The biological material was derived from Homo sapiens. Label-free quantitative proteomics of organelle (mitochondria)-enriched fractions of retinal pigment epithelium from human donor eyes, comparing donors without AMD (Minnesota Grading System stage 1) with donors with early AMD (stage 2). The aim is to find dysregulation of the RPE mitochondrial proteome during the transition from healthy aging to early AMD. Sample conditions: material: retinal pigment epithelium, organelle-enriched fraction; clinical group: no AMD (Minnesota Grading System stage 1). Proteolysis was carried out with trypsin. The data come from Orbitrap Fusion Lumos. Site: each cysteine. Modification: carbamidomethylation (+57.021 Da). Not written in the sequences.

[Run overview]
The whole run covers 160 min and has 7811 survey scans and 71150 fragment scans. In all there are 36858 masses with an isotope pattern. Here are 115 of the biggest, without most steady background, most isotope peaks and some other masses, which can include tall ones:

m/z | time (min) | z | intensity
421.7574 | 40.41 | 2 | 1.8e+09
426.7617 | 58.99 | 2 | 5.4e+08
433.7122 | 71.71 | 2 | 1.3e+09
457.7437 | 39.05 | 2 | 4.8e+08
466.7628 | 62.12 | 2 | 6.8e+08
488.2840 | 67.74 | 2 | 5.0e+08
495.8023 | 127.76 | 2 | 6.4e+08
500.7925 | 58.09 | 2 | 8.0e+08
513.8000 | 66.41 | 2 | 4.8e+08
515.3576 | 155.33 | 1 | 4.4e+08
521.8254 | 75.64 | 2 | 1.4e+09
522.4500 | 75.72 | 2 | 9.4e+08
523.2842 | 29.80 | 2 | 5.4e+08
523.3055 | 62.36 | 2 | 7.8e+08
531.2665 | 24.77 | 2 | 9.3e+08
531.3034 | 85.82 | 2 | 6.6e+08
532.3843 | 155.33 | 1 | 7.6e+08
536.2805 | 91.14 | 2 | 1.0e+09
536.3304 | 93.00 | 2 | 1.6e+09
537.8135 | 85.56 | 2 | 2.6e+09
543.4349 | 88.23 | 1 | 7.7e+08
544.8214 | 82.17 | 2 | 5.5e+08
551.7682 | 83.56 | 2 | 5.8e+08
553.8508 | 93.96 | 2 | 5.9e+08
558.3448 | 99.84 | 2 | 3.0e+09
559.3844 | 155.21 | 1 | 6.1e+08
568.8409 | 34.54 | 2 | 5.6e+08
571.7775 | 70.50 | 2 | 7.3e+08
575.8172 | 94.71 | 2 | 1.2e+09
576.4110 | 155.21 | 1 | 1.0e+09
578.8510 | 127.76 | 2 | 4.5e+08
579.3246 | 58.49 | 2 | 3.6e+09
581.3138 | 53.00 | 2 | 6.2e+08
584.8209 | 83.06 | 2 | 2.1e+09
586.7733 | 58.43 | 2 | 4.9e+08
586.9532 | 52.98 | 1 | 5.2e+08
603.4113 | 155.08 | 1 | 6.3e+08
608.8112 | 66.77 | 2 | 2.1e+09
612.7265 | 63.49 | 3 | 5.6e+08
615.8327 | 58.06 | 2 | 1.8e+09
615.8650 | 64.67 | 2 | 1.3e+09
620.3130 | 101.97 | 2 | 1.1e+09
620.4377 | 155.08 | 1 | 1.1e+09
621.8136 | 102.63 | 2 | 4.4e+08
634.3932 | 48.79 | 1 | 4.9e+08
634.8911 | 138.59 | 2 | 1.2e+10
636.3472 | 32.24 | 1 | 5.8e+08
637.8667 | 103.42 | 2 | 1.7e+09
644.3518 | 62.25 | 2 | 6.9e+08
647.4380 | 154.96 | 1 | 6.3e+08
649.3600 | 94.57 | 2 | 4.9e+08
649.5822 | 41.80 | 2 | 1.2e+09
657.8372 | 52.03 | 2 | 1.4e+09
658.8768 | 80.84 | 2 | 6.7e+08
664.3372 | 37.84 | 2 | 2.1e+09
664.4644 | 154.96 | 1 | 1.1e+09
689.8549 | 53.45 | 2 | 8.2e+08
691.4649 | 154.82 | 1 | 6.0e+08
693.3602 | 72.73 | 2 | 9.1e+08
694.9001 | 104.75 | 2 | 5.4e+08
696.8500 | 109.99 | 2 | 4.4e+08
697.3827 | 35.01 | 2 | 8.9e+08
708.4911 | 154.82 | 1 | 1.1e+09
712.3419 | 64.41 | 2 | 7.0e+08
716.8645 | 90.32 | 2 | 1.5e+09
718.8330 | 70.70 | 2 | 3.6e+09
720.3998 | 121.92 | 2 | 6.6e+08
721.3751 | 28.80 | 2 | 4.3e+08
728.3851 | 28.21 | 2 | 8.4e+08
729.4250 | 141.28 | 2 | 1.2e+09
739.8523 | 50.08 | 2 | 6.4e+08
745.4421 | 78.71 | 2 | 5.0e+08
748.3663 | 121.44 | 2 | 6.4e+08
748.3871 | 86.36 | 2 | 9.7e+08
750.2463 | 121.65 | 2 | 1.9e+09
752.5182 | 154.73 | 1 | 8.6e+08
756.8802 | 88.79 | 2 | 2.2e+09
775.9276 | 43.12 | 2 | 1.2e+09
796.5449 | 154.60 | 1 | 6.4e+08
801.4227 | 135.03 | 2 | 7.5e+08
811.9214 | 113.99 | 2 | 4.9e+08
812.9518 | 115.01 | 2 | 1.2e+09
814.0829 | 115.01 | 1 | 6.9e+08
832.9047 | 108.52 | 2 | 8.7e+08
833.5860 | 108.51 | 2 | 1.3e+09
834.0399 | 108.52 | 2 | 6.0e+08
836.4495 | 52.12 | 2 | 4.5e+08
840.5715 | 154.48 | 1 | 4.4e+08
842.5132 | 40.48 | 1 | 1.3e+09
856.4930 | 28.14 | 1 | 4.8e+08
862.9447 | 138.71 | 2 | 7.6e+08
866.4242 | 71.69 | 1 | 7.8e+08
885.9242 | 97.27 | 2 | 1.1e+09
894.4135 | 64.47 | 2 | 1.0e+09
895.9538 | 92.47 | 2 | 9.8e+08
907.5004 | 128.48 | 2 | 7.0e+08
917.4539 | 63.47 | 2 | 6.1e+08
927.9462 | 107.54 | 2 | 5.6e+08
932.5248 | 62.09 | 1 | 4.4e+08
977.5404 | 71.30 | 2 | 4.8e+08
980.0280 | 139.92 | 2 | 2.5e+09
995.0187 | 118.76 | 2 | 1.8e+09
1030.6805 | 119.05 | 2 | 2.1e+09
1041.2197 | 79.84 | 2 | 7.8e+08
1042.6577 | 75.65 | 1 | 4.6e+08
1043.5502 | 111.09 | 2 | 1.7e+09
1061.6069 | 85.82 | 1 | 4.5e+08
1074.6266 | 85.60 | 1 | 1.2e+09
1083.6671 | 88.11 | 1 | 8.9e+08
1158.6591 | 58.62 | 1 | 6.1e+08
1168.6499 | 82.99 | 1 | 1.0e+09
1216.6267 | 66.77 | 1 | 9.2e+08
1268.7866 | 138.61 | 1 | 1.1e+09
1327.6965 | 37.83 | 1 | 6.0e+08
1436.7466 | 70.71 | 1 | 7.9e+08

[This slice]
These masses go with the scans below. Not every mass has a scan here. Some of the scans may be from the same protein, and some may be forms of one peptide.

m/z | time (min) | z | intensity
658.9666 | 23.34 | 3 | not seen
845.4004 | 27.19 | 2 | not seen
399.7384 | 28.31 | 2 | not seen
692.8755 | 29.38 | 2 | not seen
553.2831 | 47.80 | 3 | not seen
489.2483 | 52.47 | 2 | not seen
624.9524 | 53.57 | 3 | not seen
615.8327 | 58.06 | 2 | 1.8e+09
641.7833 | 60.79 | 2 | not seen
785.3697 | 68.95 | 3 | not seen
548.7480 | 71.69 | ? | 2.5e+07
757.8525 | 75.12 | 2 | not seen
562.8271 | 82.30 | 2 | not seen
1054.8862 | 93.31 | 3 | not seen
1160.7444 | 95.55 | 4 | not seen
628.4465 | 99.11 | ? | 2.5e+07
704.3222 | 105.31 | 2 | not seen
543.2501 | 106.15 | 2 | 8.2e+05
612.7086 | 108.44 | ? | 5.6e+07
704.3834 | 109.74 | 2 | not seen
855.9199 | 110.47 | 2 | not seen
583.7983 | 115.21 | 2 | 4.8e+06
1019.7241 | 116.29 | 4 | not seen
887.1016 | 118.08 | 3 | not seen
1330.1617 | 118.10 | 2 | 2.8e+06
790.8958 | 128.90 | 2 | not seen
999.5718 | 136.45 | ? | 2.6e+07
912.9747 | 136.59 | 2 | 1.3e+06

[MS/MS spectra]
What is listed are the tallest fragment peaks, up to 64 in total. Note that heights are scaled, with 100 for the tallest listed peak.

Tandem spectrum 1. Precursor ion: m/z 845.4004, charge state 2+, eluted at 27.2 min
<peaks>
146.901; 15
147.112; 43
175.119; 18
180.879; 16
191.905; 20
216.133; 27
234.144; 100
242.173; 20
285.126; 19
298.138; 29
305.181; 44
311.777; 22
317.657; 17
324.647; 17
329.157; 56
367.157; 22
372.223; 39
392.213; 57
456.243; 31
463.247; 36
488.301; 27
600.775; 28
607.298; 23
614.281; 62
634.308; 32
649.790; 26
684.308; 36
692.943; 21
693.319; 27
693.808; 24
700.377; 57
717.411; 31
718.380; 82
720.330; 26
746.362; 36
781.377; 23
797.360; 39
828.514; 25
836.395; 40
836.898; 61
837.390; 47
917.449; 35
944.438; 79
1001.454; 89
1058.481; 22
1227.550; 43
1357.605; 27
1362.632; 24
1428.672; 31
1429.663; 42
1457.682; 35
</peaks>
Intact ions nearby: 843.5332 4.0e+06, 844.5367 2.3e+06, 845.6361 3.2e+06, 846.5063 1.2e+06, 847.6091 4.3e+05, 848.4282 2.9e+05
Top candidate: GDRPHAYFGPEASASK
Confidence: 99%
Alternatives: none close
Protein: Alpha-N-acetylgalactosaminide alpha-2,6-sialyltransferase 2 (ST6GALNAC2, Q9UJ37)
Assignments:
y(1)	147.112
y(2)-H2O	216.133
y(2)	234.144
PEA internal	298.138
y(3)	305.181
b(3)	329.157
y(4)	392.213
y(5)	463.247
b(11)(2+)	614.281
b(6)	634.308
b(12)(2+)	649.790
b(13)-H2O(2+)	684.308
b(13)(2+)	693.319
b(14)-NH3(2+)	720.330
y(8)	746.362
b(7)	797.360
p-H2O(2+)	836.395
p-NH3(2+)	836.898
b(8)	944.438
b(9)	1001.454
b(11)	1227.550

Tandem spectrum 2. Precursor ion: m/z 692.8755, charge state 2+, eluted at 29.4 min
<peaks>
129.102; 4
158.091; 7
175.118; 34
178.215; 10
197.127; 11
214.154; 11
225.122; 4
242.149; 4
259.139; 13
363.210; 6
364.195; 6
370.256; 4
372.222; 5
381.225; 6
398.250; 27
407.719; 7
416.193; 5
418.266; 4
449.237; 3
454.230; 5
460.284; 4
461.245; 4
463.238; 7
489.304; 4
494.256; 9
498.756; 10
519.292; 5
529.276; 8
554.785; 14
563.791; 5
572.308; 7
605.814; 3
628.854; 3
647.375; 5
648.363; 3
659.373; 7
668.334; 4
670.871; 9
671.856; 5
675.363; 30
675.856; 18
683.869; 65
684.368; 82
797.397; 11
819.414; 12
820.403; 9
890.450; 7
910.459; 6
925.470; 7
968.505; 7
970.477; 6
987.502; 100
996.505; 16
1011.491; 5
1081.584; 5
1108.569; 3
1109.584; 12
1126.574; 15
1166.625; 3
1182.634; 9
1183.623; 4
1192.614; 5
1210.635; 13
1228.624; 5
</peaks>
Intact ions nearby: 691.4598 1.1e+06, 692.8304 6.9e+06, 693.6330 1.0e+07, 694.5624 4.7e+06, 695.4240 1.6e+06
Top candidate: QLRPACAQALTR
Confidence: 99%
Alternatives: none close
Protein: Mitochondrial Rho GTPase 2 (RHOT2, Q8IXI1)
Assignments:
y(1)-NH3	158.091
y(1)	175.118
a(2)	214.154
b(2)-NH3	225.122
b(2)	242.149
y(2)-NH3	259.139
a(3)	370.256
y(3)-NH3	372.222
b(3)-NH3	381.225
b(3)	398.250
b(8)-H2O(2+)	454.230
y(4)	460.284
b(8)(2+)	463.238
y(9)(2+)	494.256
b(9)(2+)	498.756
y(10)-NH3(2+)	563.791
y(10)(2+)	572.308
b(11)(2+)	605.814
y(11)(2+)	628.854
y(6)	659.373
p-H2O(2+)	683.869
p-NH3(2+)	684.368
b(7)	797.397
y(7)	819.414
y(8)	890.450
b(8)	925.470
a(9)	968.505
y(9)-NH3	970.477
y(9)	987.502
b(9)	996.505
a(10)	1081.584
b(10)	1109.584
y(10)-NH3	1126.574
a(11)	1182.634
b(11)-H2O	1192.614
b(11)	1210.635

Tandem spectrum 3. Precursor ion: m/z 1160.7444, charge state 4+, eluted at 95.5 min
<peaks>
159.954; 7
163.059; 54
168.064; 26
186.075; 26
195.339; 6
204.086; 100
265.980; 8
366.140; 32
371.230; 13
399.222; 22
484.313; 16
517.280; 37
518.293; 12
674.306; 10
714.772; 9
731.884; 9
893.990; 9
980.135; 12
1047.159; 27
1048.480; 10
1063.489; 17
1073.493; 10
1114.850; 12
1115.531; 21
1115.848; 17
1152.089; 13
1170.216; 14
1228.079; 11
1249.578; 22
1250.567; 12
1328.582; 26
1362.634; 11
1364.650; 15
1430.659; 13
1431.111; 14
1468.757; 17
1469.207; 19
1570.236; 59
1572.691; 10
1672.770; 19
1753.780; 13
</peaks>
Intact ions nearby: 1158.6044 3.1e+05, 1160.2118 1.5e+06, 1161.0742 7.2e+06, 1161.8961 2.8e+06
Top candidate: LKELPGVCN[+1702.5813]ETMMALWEECKPCLK as its M+1 isotope
Confidence: 90%
Alternatives: none close
Protein: Clusterin (CLU, P10909)
Assignments:
HexNAc-2H2O	168.064
HexNAc-H2O	186.075
HexNAc	204.086
HexHexNAc	366.140
b(3)	371.230
b(4)	484.313
y(4)	517.280
Y1(3+)	1047.159
y(8)	1063.489
Y2(3+)	1114.850
y(9)	1249.578
b(21)-NH3(2+)	1250.567
y(10)	1362.634
Y1(2+)	1570.236

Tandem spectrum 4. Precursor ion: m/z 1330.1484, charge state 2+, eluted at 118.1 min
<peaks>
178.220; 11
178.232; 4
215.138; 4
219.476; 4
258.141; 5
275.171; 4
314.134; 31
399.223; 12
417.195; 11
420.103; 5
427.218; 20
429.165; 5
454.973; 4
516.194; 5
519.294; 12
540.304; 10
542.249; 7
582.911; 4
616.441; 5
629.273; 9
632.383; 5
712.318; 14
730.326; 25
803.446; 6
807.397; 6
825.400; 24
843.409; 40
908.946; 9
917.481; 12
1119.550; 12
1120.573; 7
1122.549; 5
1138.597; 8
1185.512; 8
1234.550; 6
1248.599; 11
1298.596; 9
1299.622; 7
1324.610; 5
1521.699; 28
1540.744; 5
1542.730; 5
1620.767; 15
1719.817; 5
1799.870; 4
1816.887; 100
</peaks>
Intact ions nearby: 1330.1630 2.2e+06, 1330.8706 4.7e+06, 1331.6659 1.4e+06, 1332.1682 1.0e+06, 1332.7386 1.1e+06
Top candidate: LTSDPTDIPVVCLESDNGNIMIQK
Confidence: 99%
Alternatives: none close
Protein: Ragulator complex protein LAMTOR5 (LAMTOR5, O43504)
Assignments:
b(2)	215.138
y(2)-NH3	258.141
y(2)	275.171
DPT internal	314.134
b(4)	417.195
PTDI internal	427.218
y(4)	519.294
y(5)	632.383
b(7)-H2O	712.318
b(7)	730.326
y(7)	803.446
b(8)-H2O	825.400
b(8)	843.409
y(16)(2+)	908.946
y(8)	917.481
y(10)	1119.550
b(11)-H2O	1120.573
b(11)	1138.597
y(11)	1248.599
y(13)	1521.699
b(14)	1540.744
y(14)	1620.767
y(15)	1719.817
y(16)-NH3	1799.870
y(16)	1816.887

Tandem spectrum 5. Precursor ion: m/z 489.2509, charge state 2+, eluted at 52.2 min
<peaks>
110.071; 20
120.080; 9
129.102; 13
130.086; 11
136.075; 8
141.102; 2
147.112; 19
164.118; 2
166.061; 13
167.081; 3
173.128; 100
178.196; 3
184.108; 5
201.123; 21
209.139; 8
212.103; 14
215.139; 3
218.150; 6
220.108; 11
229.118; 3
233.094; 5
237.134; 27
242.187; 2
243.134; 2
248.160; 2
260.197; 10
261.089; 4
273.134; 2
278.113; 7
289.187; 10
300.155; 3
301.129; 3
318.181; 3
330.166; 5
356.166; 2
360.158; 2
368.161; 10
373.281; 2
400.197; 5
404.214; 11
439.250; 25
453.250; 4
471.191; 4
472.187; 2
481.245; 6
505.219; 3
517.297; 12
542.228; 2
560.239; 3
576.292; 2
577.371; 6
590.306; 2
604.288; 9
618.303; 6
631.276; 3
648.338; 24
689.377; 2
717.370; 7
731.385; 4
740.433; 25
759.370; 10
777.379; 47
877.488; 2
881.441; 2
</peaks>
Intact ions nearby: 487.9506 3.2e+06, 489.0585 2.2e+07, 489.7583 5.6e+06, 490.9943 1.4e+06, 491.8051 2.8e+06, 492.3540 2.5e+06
Top candidate: SLEMLDAAK
Confidence: 99%
Alternatives: none close
Protein: Protein FAM162A (FAM162A, Q96A26)
Assignments:
y(1)-H2O	129.102
y(1)-NH3	130.086
y(1)	147.112
a(2)	173.128
b(2)	201.123
LE-CO internal	215.139
y(2)	218.150
LD internal	229.118
EM-CO internal	233.094
LE internal	243.134
EM internal	261.089
y(3)	289.187
LDA internal	300.155
b(3)	330.166
MLD internal	360.158
y(4)	404.214
y(5)	517.297
y(6)	648.338
y(7)-H2O	759.370
y(7)	777.379

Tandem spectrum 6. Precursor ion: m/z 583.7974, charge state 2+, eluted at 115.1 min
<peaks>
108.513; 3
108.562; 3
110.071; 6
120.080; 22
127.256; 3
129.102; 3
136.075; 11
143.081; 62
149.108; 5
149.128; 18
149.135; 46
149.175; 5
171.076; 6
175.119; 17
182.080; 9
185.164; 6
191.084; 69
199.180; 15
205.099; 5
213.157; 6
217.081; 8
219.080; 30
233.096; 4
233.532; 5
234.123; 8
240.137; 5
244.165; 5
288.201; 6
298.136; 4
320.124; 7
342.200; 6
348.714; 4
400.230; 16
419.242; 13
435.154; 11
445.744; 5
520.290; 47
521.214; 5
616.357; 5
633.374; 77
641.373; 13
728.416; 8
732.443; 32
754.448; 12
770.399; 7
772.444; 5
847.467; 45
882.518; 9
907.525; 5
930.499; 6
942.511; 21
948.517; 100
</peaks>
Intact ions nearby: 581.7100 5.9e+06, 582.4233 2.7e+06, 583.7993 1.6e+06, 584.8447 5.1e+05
Top candidate: SMTDVLTMLR
Confidence: 99%
Alternatives: none close
Protein: Sickle tail protein homolog (KIAA1217, Q5T5P2)
Assignments:
y(1)	175.119
VL-CO internal	185.164
a(2)	191.084
MT-CO internal	205.099
VL internal	213.157
TD internal	217.081
b(2)	219.080
MT internal	233.096
y(2)	288.201
b(3)	320.124
y(3)	419.242
b(4)	435.154
y(4)	520.290
y(5)	633.374
y(6)	732.443
y(7)	847.467
y(8)-H2O	930.499
y(8)	948.517

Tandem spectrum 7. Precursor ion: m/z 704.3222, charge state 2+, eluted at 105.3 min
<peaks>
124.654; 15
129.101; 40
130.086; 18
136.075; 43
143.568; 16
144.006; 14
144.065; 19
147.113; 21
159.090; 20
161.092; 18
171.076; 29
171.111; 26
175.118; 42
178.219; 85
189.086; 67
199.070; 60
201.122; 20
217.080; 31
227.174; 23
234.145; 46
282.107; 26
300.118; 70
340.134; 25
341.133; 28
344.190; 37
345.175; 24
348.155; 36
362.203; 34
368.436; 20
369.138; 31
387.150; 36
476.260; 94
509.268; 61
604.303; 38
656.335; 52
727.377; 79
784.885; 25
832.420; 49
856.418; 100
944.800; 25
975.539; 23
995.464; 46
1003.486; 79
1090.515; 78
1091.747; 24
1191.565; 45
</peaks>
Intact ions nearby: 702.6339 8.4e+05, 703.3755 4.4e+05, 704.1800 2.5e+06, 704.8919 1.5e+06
Top candidate: DTTSFEAFFQSK
Confidence: 99%
Alternatives: none close
Protein: Alpha-N-acetylgalactosaminide alpha-2,6-sialyltransferase 2 (ST6GALNAC2, Q9UJ37)
Assignments:
y(1)-H2O	129.101
y(1)-NH3	130.086
y(1)	147.113
a(2)	189.086
b(2)-H2O	199.070
b(2)	217.080
y(2)	234.145
b(3)-H2O	300.118
y(3)-H2O	344.190
y(3)-NH3	345.175
FEA internal	348.155
y(3)	362.203
b(4)-H2O	387.150
y(4)	509.268
y(5)	656.335
y(6)	727.377
y(7)	856.418
y(8)	1003.486
y(9)	1090.515
y(10)	1191.565

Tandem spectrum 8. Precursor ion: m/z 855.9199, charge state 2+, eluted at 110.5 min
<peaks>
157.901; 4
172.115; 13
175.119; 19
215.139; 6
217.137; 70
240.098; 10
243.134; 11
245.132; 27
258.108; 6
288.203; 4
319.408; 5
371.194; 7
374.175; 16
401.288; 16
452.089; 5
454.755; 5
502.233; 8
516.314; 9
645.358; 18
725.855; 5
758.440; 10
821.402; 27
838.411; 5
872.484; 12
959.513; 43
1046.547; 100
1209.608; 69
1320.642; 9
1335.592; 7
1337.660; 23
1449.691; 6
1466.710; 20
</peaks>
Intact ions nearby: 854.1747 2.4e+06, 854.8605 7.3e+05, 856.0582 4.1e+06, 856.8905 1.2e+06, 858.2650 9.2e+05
Top candidate: MLEQYSSNLEDLIR
Confidence: 99%
Alternatives: none close
Protein: Retinal guanylyl cyclase 1 (GUCY2D, Q02846) (or a close relative)
Assignments:
y(1)	175.119
LE-CO internal	215.139
a(2)	217.137
EQ-H2O internal	240.098
LE internal	243.134
b(2)	245.132
EQ internal	258.108
y(2)	288.203
LEQ internal	371.194
b(3)	374.175
y(3)	401.288
b(4)	502.233
y(4)	516.314
y(5)	645.358
y(6)	758.440
y(7)	872.484
y(8)	959.513
y(9)	1046.547
y(10)	1209.608
y(11)-NH3	1320.642
y(11)	1337.660
y(12)-NH3	1449.691
y(12)	1466.710

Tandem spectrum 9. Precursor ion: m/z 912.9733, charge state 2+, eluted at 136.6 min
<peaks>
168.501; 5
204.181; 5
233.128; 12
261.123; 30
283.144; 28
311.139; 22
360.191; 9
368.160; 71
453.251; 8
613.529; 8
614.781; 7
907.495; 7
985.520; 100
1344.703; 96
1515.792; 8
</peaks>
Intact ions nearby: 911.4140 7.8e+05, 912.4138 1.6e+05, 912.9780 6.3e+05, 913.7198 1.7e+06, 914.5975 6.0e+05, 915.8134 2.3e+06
Top candidate: FYGLPYVPNTAWQLR
Confidence: 90%
Alternatives: none close
Protein: Mitochondrial intermediate peptidase (MIPEP, Q99797)
Assignments:
PY-CO internal	233.128
PY internal	261.123
a(2)	283.144
b(2)	311.139
PYV internal	360.191
b(3)	368.160
y(8)	985.520
y(11)	1344.703

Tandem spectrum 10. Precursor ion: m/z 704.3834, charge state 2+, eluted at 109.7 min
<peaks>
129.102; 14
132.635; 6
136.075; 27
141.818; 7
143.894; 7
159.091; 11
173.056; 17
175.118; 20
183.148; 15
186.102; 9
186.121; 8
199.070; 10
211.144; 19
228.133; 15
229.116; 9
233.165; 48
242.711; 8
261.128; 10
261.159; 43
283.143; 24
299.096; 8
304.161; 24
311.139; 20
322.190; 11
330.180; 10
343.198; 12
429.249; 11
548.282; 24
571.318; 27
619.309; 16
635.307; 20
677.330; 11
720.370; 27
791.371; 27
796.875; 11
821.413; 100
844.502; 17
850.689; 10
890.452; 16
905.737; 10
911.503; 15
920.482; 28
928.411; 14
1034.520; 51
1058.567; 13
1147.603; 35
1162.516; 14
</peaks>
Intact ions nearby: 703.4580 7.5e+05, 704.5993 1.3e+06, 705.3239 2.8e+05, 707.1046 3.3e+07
Top candidate: FLLNVTTAPEFR
Confidence: 99%
Alternatives: none close
Protein: Cytochrome b-c1 complex subunit 2, mitochondrial (UQCRC2, P22695)
Assignments:
y(1)	175.118
LN internal	228.133
a(2)	233.165
b(2)	261.159
y(2)	322.190
y(4)	548.282
y(5)	619.309
y(6)	720.370
y(7)	821.413
y(8)	920.482
y(9)	1034.520
y(10)	1147.603

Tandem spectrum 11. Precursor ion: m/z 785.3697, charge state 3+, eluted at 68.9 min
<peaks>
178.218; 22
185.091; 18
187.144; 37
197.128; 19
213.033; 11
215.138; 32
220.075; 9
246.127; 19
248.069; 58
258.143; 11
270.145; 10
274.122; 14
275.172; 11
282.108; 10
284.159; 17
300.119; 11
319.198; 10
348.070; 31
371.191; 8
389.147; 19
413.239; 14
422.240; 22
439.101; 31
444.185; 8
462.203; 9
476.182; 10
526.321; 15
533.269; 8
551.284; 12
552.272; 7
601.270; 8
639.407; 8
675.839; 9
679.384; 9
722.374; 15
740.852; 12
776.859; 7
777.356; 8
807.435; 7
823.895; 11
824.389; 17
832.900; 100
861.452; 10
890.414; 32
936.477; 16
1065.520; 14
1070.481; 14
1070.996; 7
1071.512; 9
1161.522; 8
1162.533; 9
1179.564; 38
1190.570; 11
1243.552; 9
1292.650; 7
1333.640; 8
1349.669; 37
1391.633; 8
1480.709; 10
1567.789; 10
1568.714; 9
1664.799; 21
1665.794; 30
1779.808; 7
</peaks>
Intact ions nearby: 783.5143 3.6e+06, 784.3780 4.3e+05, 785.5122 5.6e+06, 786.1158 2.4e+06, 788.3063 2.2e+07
Top candidate: LTSCIDPSMGLNEEQKEFQK
Confidence: 99%
Alternatives: none close
Protein: Isobutyryl-CoA dehydrogenase, mitochondrial (ACAD8, Q9UKU7)
Assignments:
PS internal	185.091
a(2)	187.144
b(2)-H2O	197.128
b(2)	215.138
SC-CO internal	220.075
CI-CO internal	246.127
SC internal	248.069
y(2)-NH3	258.143
CI internal	274.122
y(2)	275.172
DPS-H2O internal	282.108
b(3)-H2O	284.159
DPS internal	300.119
CID internal	389.147
y(3)	422.240
b(4)	462.203
SCID internal	476.182
y(8)(2+)	533.269
y(4)	551.284
y(5)	679.384
y(12)(2+)	740.852
y(6)	807.435
y(14)-H2O(2+)	823.895
y(14)-NH3(2+)	824.389
y(14)(2+)	832.900
y(15)(2+)	890.414
y(7)	936.477
y(8)	1065.520
y(18)(2+)	1070.481
y(9)-NH3	1162.533
y(9)	1179.564
y(10)	1292.650
y(11)	1349.669
y(12)	1480.709
y(14)	1664.799
y(14) M+1	1665.794
y(15)	1779.808

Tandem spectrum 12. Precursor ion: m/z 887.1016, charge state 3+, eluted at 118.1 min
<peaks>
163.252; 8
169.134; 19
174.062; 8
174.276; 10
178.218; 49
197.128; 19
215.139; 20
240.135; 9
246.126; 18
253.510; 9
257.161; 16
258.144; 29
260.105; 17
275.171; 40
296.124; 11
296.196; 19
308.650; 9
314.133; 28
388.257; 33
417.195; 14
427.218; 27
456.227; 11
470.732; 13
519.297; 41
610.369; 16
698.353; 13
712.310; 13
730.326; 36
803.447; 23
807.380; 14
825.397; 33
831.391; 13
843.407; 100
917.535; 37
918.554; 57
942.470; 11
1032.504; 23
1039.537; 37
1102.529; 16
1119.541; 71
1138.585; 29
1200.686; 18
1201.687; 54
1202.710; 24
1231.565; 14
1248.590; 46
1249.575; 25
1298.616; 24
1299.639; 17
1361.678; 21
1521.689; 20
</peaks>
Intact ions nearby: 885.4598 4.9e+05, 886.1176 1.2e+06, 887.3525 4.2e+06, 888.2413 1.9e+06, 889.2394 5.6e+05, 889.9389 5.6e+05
Same neutral mass as scan 4, at another charge and at about the same time. The peaks in common include that scan's b(8), b(11), y(2), y(4), y(7), y(10), y(11) and y(13).
Top candidate: LTSDPTDIPVVCLESDNGNIMIQK
Confidence: 99%
Alternatives: none close
Protein: Ragulator complex protein LAMTOR5 (LAMTOR5, O43504)
Assignments:
b(2)-H2O	197.128
b(2)	215.139
y(2)-H2O	257.161
y(2)-NH3	258.144
VC internal	260.105
y(2)	275.171
DPT-H2O internal	296.124
PVV internal	296.196
DPT internal	314.133
y(3)	388.257
b(4)	417.195
PTDI internal	427.218
PVVC internal	456.227
y(4)	519.297
PVVCLE internal	698.353
b(7)-H2O	712.310
b(7)	730.326
y(7)	803.447
b(8)-H2O	825.397
b(8)	843.407
y(9)	1032.504
b(10)	1039.537
y(10)-NH3	1102.529
y(10)	1119.541
b(11)	1138.585
y(11)-NH3	1231.565
y(11)	1248.590
b(12)	1298.616
y(12)	1361.678
y(13)	1521.689

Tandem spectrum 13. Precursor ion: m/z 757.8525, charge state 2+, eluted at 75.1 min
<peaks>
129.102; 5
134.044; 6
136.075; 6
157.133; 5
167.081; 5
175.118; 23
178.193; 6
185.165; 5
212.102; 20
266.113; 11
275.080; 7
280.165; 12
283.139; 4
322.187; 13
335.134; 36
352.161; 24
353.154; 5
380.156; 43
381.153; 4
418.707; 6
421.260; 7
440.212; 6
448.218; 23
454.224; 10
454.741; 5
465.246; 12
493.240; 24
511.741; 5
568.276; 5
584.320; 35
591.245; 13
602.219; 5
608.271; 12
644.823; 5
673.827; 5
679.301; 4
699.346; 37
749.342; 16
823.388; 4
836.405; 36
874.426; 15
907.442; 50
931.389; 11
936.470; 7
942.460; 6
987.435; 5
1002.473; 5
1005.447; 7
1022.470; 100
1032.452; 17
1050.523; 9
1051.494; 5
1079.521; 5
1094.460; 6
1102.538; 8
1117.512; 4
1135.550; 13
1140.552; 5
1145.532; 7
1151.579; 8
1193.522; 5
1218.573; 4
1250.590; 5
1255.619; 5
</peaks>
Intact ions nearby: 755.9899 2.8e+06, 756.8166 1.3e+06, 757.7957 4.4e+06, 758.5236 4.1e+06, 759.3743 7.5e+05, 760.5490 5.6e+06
Top candidate: [-17.0265]-QGPNIDAHDYVFR
Confidence: 99%
Alternatives: none close
Protein: Alpha-N-acetylgalactosaminide alpha-2,6-sialyltransferase 2 (ST6GALNAC2, Q9UJ37)
Assignments:
immonium Y	136.075
y(1)	175.118
PN internal	212.102
b(3)	266.113
y(2)	322.187
a(4)	352.161
b(4)	380.156
y(6)(2+)	418.707
y(3)	421.260
PNID internal	440.212
y(7)(2+)	454.224
a(5)	465.246
b(5)	493.240
y(8)(2+)	511.741
y(9)(2+)	568.276
y(4)	584.320
b(6)-NH3	591.245
b(6)	608.271
y(11)(2+)	673.827
b(7)	679.301
y(5)	699.346
p-NH3(2+)	749.342
y(6)	836.405
y(7)	907.442
b(9)	931.389
y(8)-NH3	1005.447
y(8)	1022.470
b(10)	1094.460
y(9)	1135.550
b(11)	1193.522

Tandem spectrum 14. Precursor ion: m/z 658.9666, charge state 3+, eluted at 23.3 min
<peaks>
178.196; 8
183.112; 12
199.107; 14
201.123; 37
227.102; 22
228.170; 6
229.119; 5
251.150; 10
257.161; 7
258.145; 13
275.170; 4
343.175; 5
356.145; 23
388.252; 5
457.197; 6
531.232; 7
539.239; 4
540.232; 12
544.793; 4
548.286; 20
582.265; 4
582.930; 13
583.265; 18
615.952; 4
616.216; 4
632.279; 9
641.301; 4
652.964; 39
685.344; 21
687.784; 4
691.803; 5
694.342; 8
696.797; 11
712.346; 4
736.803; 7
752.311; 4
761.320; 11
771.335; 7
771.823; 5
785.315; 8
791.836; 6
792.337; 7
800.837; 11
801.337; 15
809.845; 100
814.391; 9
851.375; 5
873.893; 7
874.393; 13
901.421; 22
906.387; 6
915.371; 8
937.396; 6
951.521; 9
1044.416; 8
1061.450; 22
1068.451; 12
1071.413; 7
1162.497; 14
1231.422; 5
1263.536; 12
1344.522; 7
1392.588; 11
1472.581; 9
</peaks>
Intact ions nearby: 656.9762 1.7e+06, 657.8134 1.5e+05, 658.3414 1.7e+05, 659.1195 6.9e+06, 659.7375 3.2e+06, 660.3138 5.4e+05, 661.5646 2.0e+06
Top candidate: EVKPEETTCSEHCLQK
Confidence: 99%
Alternatives: none close
Protein: Mitochondrial import inner membrane translocase subunit Tim9 (TIMM9, Q9Y5J7)
Assignments:
PE-CO internal	199.107
a(2)	201.123
PE internal	227.102
VK internal	228.170
b(2)	229.119
y(2)-H2O	257.161
y(2)-NH3	258.145
y(2)	275.170
y(5)(2+)	343.175
PEE internal	356.145
y(3)	388.252
y(8)(2+)	531.232
HCLQ internal	539.239
y(13)(3+)	540.232
y(4)	548.286
y(14)(3+)	582.930
y(14)(3+) M+1	583.265
y(15)(3+)	615.952
y(10)(2+)	632.279
p-H2O(3+)	652.964
y(5)	685.344
y(11)-H2O(2+)	687.784
b(6)-H2O	694.342
y(11)(2+)	696.797
b(6)	712.346
y(12)-H2O(2+)	752.311
y(12)(2+)	761.320
b(13)-H2O(2+)	785.315
y(13)-H2O(2+)	800.837
y(13)-NH3(2+)	801.337
y(13)(2+)	809.845
y(6)	814.391
y(14)(2+)	873.893
y(14)(2+) M+1	874.393
y(7)	901.421
b(15)-NH3(2+)	906.387
y(8)-NH3	1044.416
y(8)	1061.450
y(9)	1162.497
y(10)	1263.536
y(11)	1392.588

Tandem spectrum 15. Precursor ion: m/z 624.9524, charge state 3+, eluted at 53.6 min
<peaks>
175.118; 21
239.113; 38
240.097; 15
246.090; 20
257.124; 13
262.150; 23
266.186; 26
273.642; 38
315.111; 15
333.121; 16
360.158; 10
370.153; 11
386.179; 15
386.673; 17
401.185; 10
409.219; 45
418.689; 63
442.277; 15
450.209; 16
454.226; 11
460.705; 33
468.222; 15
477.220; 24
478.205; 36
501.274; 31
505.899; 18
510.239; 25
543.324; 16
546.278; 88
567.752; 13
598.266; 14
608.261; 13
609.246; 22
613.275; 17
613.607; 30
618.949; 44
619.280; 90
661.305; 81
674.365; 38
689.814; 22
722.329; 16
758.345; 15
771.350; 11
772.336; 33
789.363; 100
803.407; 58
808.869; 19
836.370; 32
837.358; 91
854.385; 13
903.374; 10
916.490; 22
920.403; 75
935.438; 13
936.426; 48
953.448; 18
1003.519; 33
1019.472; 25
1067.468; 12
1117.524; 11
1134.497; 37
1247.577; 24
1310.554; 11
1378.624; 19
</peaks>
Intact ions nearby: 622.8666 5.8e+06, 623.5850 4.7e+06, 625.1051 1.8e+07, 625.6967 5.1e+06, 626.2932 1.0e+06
Top candidate: QQTHMLDVMQDHFSR
Confidence: 99%
Alternatives: none close
Protein: Clusterin (CLU, P10909)
Assignments:
y(1)	175.118
b(2)-H2O	239.113
b(2)-NH3	240.097
b(2)	257.124
y(2)	262.150
y(4)(2+)	273.642
MLD internal	360.158
THM internal	370.153
y(6)-H2O(2+)	386.179
y(6)-NH3(2+)	386.673
y(3)	409.219
b(7)-H2O(2+)	418.689
y(7)(2+)	460.705
b(8)-H2O(2+)	468.222
b(4)-NH3	478.205
y(12)(3+)	505.899
y(8)(2+)	510.239
y(4)	546.278
y(9)(2+)	567.752
b(10)-NH3(2+)	598.266
b(5)-H2O	608.261
b(5)-NH3	609.246
p-H2O(3+)	618.949
p-NH3(3+)	619.280
y(5)	661.305
y(11)(2+)	689.814
b(6)-NH3	722.329
y(12)(2+)	758.345
y(6)-H2O	771.350
y(6)-NH3	772.336
y(6)	789.363
y(13)(2+)	808.869
b(7)-H2O	836.370
b(7)-NH3	837.358
b(7)	854.385
y(7)-NH3	903.374
y(7)	920.403
b(8)-H2O	935.438
b(8)-NH3	936.426
b(8)	953.448
y(8)	1019.472
b(9)-NH3	1067.468
y(9)	1134.497
y(10)	1247.577
b(11)-NH3	1310.554
y(11)	1378.624
Apparently also in the isolation window: MNSLEMTPAVR [z=2] - b(2) 246.090, b(3) 333.121, y(4) 442.277, y(5) 543.324, y(6) 674.365, y(7) 803.407, y(8) 916.490, y(9) 1003.519

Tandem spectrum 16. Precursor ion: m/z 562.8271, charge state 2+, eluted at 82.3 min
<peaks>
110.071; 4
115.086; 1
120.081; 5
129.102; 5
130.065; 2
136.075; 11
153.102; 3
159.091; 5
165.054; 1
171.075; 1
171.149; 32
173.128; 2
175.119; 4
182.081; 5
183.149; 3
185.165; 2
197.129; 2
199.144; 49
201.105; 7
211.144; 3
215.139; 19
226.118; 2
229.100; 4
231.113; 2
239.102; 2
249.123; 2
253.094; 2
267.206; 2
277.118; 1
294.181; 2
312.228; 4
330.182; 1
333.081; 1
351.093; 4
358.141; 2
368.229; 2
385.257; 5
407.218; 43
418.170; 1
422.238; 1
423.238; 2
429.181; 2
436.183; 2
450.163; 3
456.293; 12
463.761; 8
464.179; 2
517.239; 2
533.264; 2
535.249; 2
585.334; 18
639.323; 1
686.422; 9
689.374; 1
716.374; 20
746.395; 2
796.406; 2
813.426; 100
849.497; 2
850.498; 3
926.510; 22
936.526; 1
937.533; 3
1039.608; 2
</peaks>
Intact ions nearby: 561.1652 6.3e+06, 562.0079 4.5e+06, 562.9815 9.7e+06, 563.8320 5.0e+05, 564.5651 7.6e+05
Top candidate: VVILKYM[+15.9949]SR
Confidence: 80%
Alternatives: none close
Protein: Neuronal acetylcholine receptor subunit alpha-9 (CHRNA9, Q9UGM1), if the peptide is right
Assignments:
immonium Y	136.075
a(2)	171.149
y(1)	175.119
b(2)	199.144
b(3)	312.228
y(6)(2+)	407.218
y(7)(2+)	463.761
y(6)-NH3	796.406
y(6)	813.426
y(7)	926.510

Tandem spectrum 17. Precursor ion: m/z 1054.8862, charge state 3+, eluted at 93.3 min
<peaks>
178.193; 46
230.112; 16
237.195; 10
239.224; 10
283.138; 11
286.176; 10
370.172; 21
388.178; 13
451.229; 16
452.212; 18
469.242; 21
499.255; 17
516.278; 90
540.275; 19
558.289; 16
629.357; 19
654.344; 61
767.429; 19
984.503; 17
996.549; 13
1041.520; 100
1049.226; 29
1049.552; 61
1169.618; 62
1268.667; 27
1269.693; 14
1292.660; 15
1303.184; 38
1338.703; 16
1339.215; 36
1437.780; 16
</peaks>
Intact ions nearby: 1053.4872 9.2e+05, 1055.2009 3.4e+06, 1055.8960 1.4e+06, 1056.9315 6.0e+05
Top candidate: QTASVAPKEEVAILDDNLVKGPEELPTGNK
Confidence: 90%
Alternatives: none close
Protein: Sodium/iodide cotransporter (SLC5A5, Q92911)
Assignments:
b(2)	230.112
b(3)-H2O	283.138
b(4)-H2O	370.172
b(4)	388.178
b(5)-H2O	469.242
y(5)-NH3	499.255
y(5)	516.278
b(6)-H2O	540.275
b(6)	558.289
y(6)	629.357
b(13)-NH3(2+)	654.344
y(9)	984.503
b(10)	1041.520
p-NH3(3+)	1049.226
p-NH3(3+) M+1	1049.552
y(11)	1169.618
y(12)	1268.667
y(24)(2+)	1303.184
y(25)(2+)	1338.703
y(25)(2+) M+1	1339.215
b(14)	1437.780

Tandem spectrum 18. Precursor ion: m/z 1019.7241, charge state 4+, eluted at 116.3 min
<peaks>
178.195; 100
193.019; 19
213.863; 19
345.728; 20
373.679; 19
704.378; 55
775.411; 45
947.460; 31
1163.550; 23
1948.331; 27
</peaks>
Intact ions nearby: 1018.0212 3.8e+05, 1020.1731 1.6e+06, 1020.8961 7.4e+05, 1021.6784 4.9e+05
Top candidate: LSHSPQPPSLGDPVEHLSETSADSLEAMSEGDAPTPFSR
Confidence: 60%
Alternatives: none close
Protein: Sickle tail protein homolog (KIAA1217, Q5T5P2), if the peptide is right
Assignments:
y(6)	704.378
y(7)	775.411
y(9)	947.460
y(11)	1163.550

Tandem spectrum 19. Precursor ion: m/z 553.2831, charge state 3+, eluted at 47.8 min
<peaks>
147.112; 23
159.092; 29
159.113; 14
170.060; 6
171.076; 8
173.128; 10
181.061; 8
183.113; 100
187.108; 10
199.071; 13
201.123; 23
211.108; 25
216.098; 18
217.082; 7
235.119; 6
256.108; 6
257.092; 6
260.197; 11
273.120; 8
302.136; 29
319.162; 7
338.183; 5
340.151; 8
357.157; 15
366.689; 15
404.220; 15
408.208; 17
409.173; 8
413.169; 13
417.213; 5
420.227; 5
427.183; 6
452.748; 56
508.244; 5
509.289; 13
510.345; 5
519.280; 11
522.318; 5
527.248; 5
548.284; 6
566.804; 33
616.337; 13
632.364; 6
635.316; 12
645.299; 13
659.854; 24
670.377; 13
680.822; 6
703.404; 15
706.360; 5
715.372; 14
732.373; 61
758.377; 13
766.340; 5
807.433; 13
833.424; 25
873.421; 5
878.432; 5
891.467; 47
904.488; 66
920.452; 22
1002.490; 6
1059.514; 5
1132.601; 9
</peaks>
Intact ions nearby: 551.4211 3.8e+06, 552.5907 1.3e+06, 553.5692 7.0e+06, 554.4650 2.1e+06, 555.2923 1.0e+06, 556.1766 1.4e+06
Top candidate: EVE[-18.0106]SVDLPHCHLIK
Confidence: 80%
Alternatives: EVES[-18.0106]VDLPHCHLIK (confidence 5%)
These differ only in where the modification sits.
Protein: Serum paraoxonase/arylesterase 2 (PON2, Q15165)
Assignments (first sequence):
y(1)	147.112
a(2)	201.123
b(2)-H2O	211.108
y(2)	260.197
SVD internal	302.136
b(3)	340.151
y(6)(2+)	404.220
b(4)-H2O	409.173
E[-18.0106]SVD internal	413.169
b(4)	427.183
y(7)(2+)	452.748
b(5)-H2O	508.244
y(8)(2+)	509.289
y(4)	510.345
y(9)(2+)	566.804
y(10)(2+)	616.337
PHCHL internal	645.299
y(11)(2+)	659.854
y(5)	670.377
y(12)-H2O(2+)	706.360
y(12)(2+)	715.372
PHCHLI internal	758.377
y(6)	807.433
y(7)	904.488
y(9)	1132.601

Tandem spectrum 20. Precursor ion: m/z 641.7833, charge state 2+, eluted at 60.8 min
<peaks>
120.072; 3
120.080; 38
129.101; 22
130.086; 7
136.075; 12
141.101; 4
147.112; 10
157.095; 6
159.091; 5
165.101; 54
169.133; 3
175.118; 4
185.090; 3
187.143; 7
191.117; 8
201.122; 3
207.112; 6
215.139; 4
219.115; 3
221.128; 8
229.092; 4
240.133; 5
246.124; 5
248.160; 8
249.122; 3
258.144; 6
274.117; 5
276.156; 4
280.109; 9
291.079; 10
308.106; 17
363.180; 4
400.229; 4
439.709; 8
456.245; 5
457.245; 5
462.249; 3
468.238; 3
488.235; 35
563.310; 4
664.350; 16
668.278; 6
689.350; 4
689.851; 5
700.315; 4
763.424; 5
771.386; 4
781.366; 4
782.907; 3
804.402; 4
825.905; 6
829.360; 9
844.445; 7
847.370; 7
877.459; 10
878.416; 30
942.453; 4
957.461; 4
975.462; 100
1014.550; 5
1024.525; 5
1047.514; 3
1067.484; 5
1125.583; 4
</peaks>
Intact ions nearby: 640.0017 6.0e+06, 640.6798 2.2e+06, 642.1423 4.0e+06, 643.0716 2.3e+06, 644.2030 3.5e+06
Top candidate: FCPPLCTMEK
Confidence: 99%
Alternatives: none close
Protein: Isobutyryl-CoA dehydrogenase, mitochondrial (ACAD8, Q9UKU7)
Assignments:
immonium F	120.080
y(1)-H2O	129.101
y(1)-NH3	130.086
y(1)	147.112
y(2)-H2O	258.144
y(2)	276.156
a(2)	280.109
b(2)	308.106
y(7)(2+)	439.709
y(8)(2+)	488.235
y(5)	668.278
PPLCTM internal	700.315
y(6)	781.366
y(7)	878.416
y(8)-H2O	957.461
y(8)	975.462

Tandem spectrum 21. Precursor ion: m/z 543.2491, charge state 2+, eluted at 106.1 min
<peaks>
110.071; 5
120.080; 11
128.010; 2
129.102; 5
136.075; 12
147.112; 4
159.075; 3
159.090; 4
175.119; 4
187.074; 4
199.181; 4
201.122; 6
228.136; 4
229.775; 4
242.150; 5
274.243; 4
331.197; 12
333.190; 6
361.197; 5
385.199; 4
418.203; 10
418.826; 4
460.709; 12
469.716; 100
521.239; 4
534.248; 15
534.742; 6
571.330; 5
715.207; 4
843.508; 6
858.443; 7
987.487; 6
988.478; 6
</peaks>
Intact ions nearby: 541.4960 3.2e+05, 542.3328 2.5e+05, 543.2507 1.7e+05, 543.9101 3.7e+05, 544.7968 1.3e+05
Top candidate: none found

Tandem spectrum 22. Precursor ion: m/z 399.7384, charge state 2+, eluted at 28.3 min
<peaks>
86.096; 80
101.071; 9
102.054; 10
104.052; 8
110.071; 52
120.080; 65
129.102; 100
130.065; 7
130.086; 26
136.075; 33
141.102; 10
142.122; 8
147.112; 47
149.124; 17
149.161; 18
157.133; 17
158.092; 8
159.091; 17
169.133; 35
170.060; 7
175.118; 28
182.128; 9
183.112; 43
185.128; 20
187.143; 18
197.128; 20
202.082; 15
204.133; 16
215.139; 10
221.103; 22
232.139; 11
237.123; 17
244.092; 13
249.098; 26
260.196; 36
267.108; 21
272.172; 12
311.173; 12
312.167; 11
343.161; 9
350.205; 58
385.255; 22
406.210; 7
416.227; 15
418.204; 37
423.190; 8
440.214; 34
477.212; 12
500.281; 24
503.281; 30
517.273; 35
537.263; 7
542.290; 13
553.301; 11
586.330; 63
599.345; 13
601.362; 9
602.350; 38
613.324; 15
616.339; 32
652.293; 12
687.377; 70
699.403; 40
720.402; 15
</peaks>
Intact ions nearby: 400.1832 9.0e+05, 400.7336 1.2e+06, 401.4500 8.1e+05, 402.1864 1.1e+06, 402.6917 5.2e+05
Top candidate: VPVNELK
Confidence: 80%
Alternatives: none close
Protein: Large ribosomal subunit protein bL19m (MRPL19, P49406), if the peptide is right
Assignments:
immonium L/I	86.096
immonium E	102.054
y(1)-H2O	129.102
y(1)-NH3	130.086
y(1)	147.112
a(2)	169.133
b(2)	197.128
y(2)	260.196
PVN internal	311.173
VNE internal	343.161
y(6)(2+)	350.205
PVNE internal	440.214
y(4)	503.281
y(5)	602.350
y(6)	699.403

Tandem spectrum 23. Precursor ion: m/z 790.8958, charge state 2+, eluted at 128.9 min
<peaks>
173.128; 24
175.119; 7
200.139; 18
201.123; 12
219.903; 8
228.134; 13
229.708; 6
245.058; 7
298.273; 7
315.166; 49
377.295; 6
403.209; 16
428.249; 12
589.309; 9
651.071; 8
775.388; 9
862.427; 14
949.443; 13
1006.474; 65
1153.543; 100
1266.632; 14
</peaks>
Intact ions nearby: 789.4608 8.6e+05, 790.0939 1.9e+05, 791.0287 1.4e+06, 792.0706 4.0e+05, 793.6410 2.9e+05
Top candidate: LSNLTEGM[+15.9949]LRGMSR
Confidence: 45%
Alternatives: LSNLTEGMLRGM[+15.9949]SR (confidence 40%)
These differ only in where the modification sits.
Protein: Protein phosphatase 1 regulatory subunit 29 (ELFN2, Q5R3F8)
Assignments (first sequence):
a(2)	173.128
y(1)	175.119
NL-CO internal	200.139
b(2)	201.123
NL internal	228.134
b(3)	315.166
b(4)	428.249
y(10)	1153.543
y(11)	1266.632

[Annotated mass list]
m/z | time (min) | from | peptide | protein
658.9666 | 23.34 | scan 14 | EVKPEETTCSEHCLQK | TIMM9
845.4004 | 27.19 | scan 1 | GDRPHAYFGPEASASK | ST6GALNAC2
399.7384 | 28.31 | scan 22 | VPVNELK (uncertain) | MRPL19, if the peptide is right
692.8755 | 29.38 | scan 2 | QLRPACAQALTR | RHOT2
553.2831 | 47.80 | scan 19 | EVE[-18.0106]SVDLPHCHLIK (site uncertain) | PON2
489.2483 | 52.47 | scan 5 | SLEMLDAAK | FAM162A
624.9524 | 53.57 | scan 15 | QQTHMLDVMQDHFSR | CLU
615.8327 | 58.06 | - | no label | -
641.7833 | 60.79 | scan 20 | FCPPLCTMEK | ACAD8
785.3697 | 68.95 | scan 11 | LTSCIDPSMGLNEEQKEFQK | ACAD8
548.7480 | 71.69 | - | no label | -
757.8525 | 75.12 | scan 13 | [-17.0265]-QGPNIDAHDYVFR | ST6GALNAC2
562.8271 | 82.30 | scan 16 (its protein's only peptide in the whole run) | VVILKYM[+15.9949]SR (uncertain) | CHRNA9, if the peptide is right (rests on one peptide)
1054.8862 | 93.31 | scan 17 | QTASVAPKEEVAILDDNLVKGPEELPTGNK | SLC5A5
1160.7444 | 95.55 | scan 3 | LKELPGVCN[+1702.5813]ETMMALWEECKPCLK as its M+1 isotope | CLU
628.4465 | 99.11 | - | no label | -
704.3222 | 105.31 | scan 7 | DTTSFEAFFQSK | ST6GALNAC2
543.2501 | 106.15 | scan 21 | no label | -
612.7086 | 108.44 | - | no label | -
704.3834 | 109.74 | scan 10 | FLLNVTTAPEFR | UQCRC2
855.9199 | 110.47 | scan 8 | MLEQYSSNLEDLIR | GUCY2D (or a close relative)
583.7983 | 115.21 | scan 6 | SMTDVLTMLR | KIAA1217
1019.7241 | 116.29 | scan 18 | LSHSPQPPSLGDPVEHLSETSADSLEAMSEGDAPTPFSR (uncertain) | KIAA1217, if the peptide is right
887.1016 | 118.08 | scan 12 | LTSDPTDIPVVCLESDNGNIMIQK | LAMTOR5
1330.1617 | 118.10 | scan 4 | LTSDPTDIPVVCLESDNGNIMIQK | LAMTOR5
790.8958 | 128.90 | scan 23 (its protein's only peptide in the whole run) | LSNLTEGM[+15.9949]LRGMSR (site uncertain) | ELFN2 (rests on one peptide)
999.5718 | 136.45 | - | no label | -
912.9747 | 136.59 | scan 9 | FYGLPYVPNTAWQLR | MIPEP

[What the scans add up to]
- Scans 1, 7 and 13: 3 peptides of Alpha-N-acetylgalactosaminide alpha-2,6-sialyltransferase 2 (ST6GALNAC2, Q9UJ37). These scans cover residues 43-54, 165-177 and 256-271 of its 374 residues.
- Scans 3 and 15: 2 peptides of Clusterin (CLU, P10909). These scans cover residues 95-118 and 168-182 of its 449 residues.
- Scans 11 and 20: 2 peptides of Isobutyryl-CoA dehydrogenase, mitochondrial (ACAD8, Q9UKU7). These scans cover residues 31-50 and 145-154 of its 415 residues.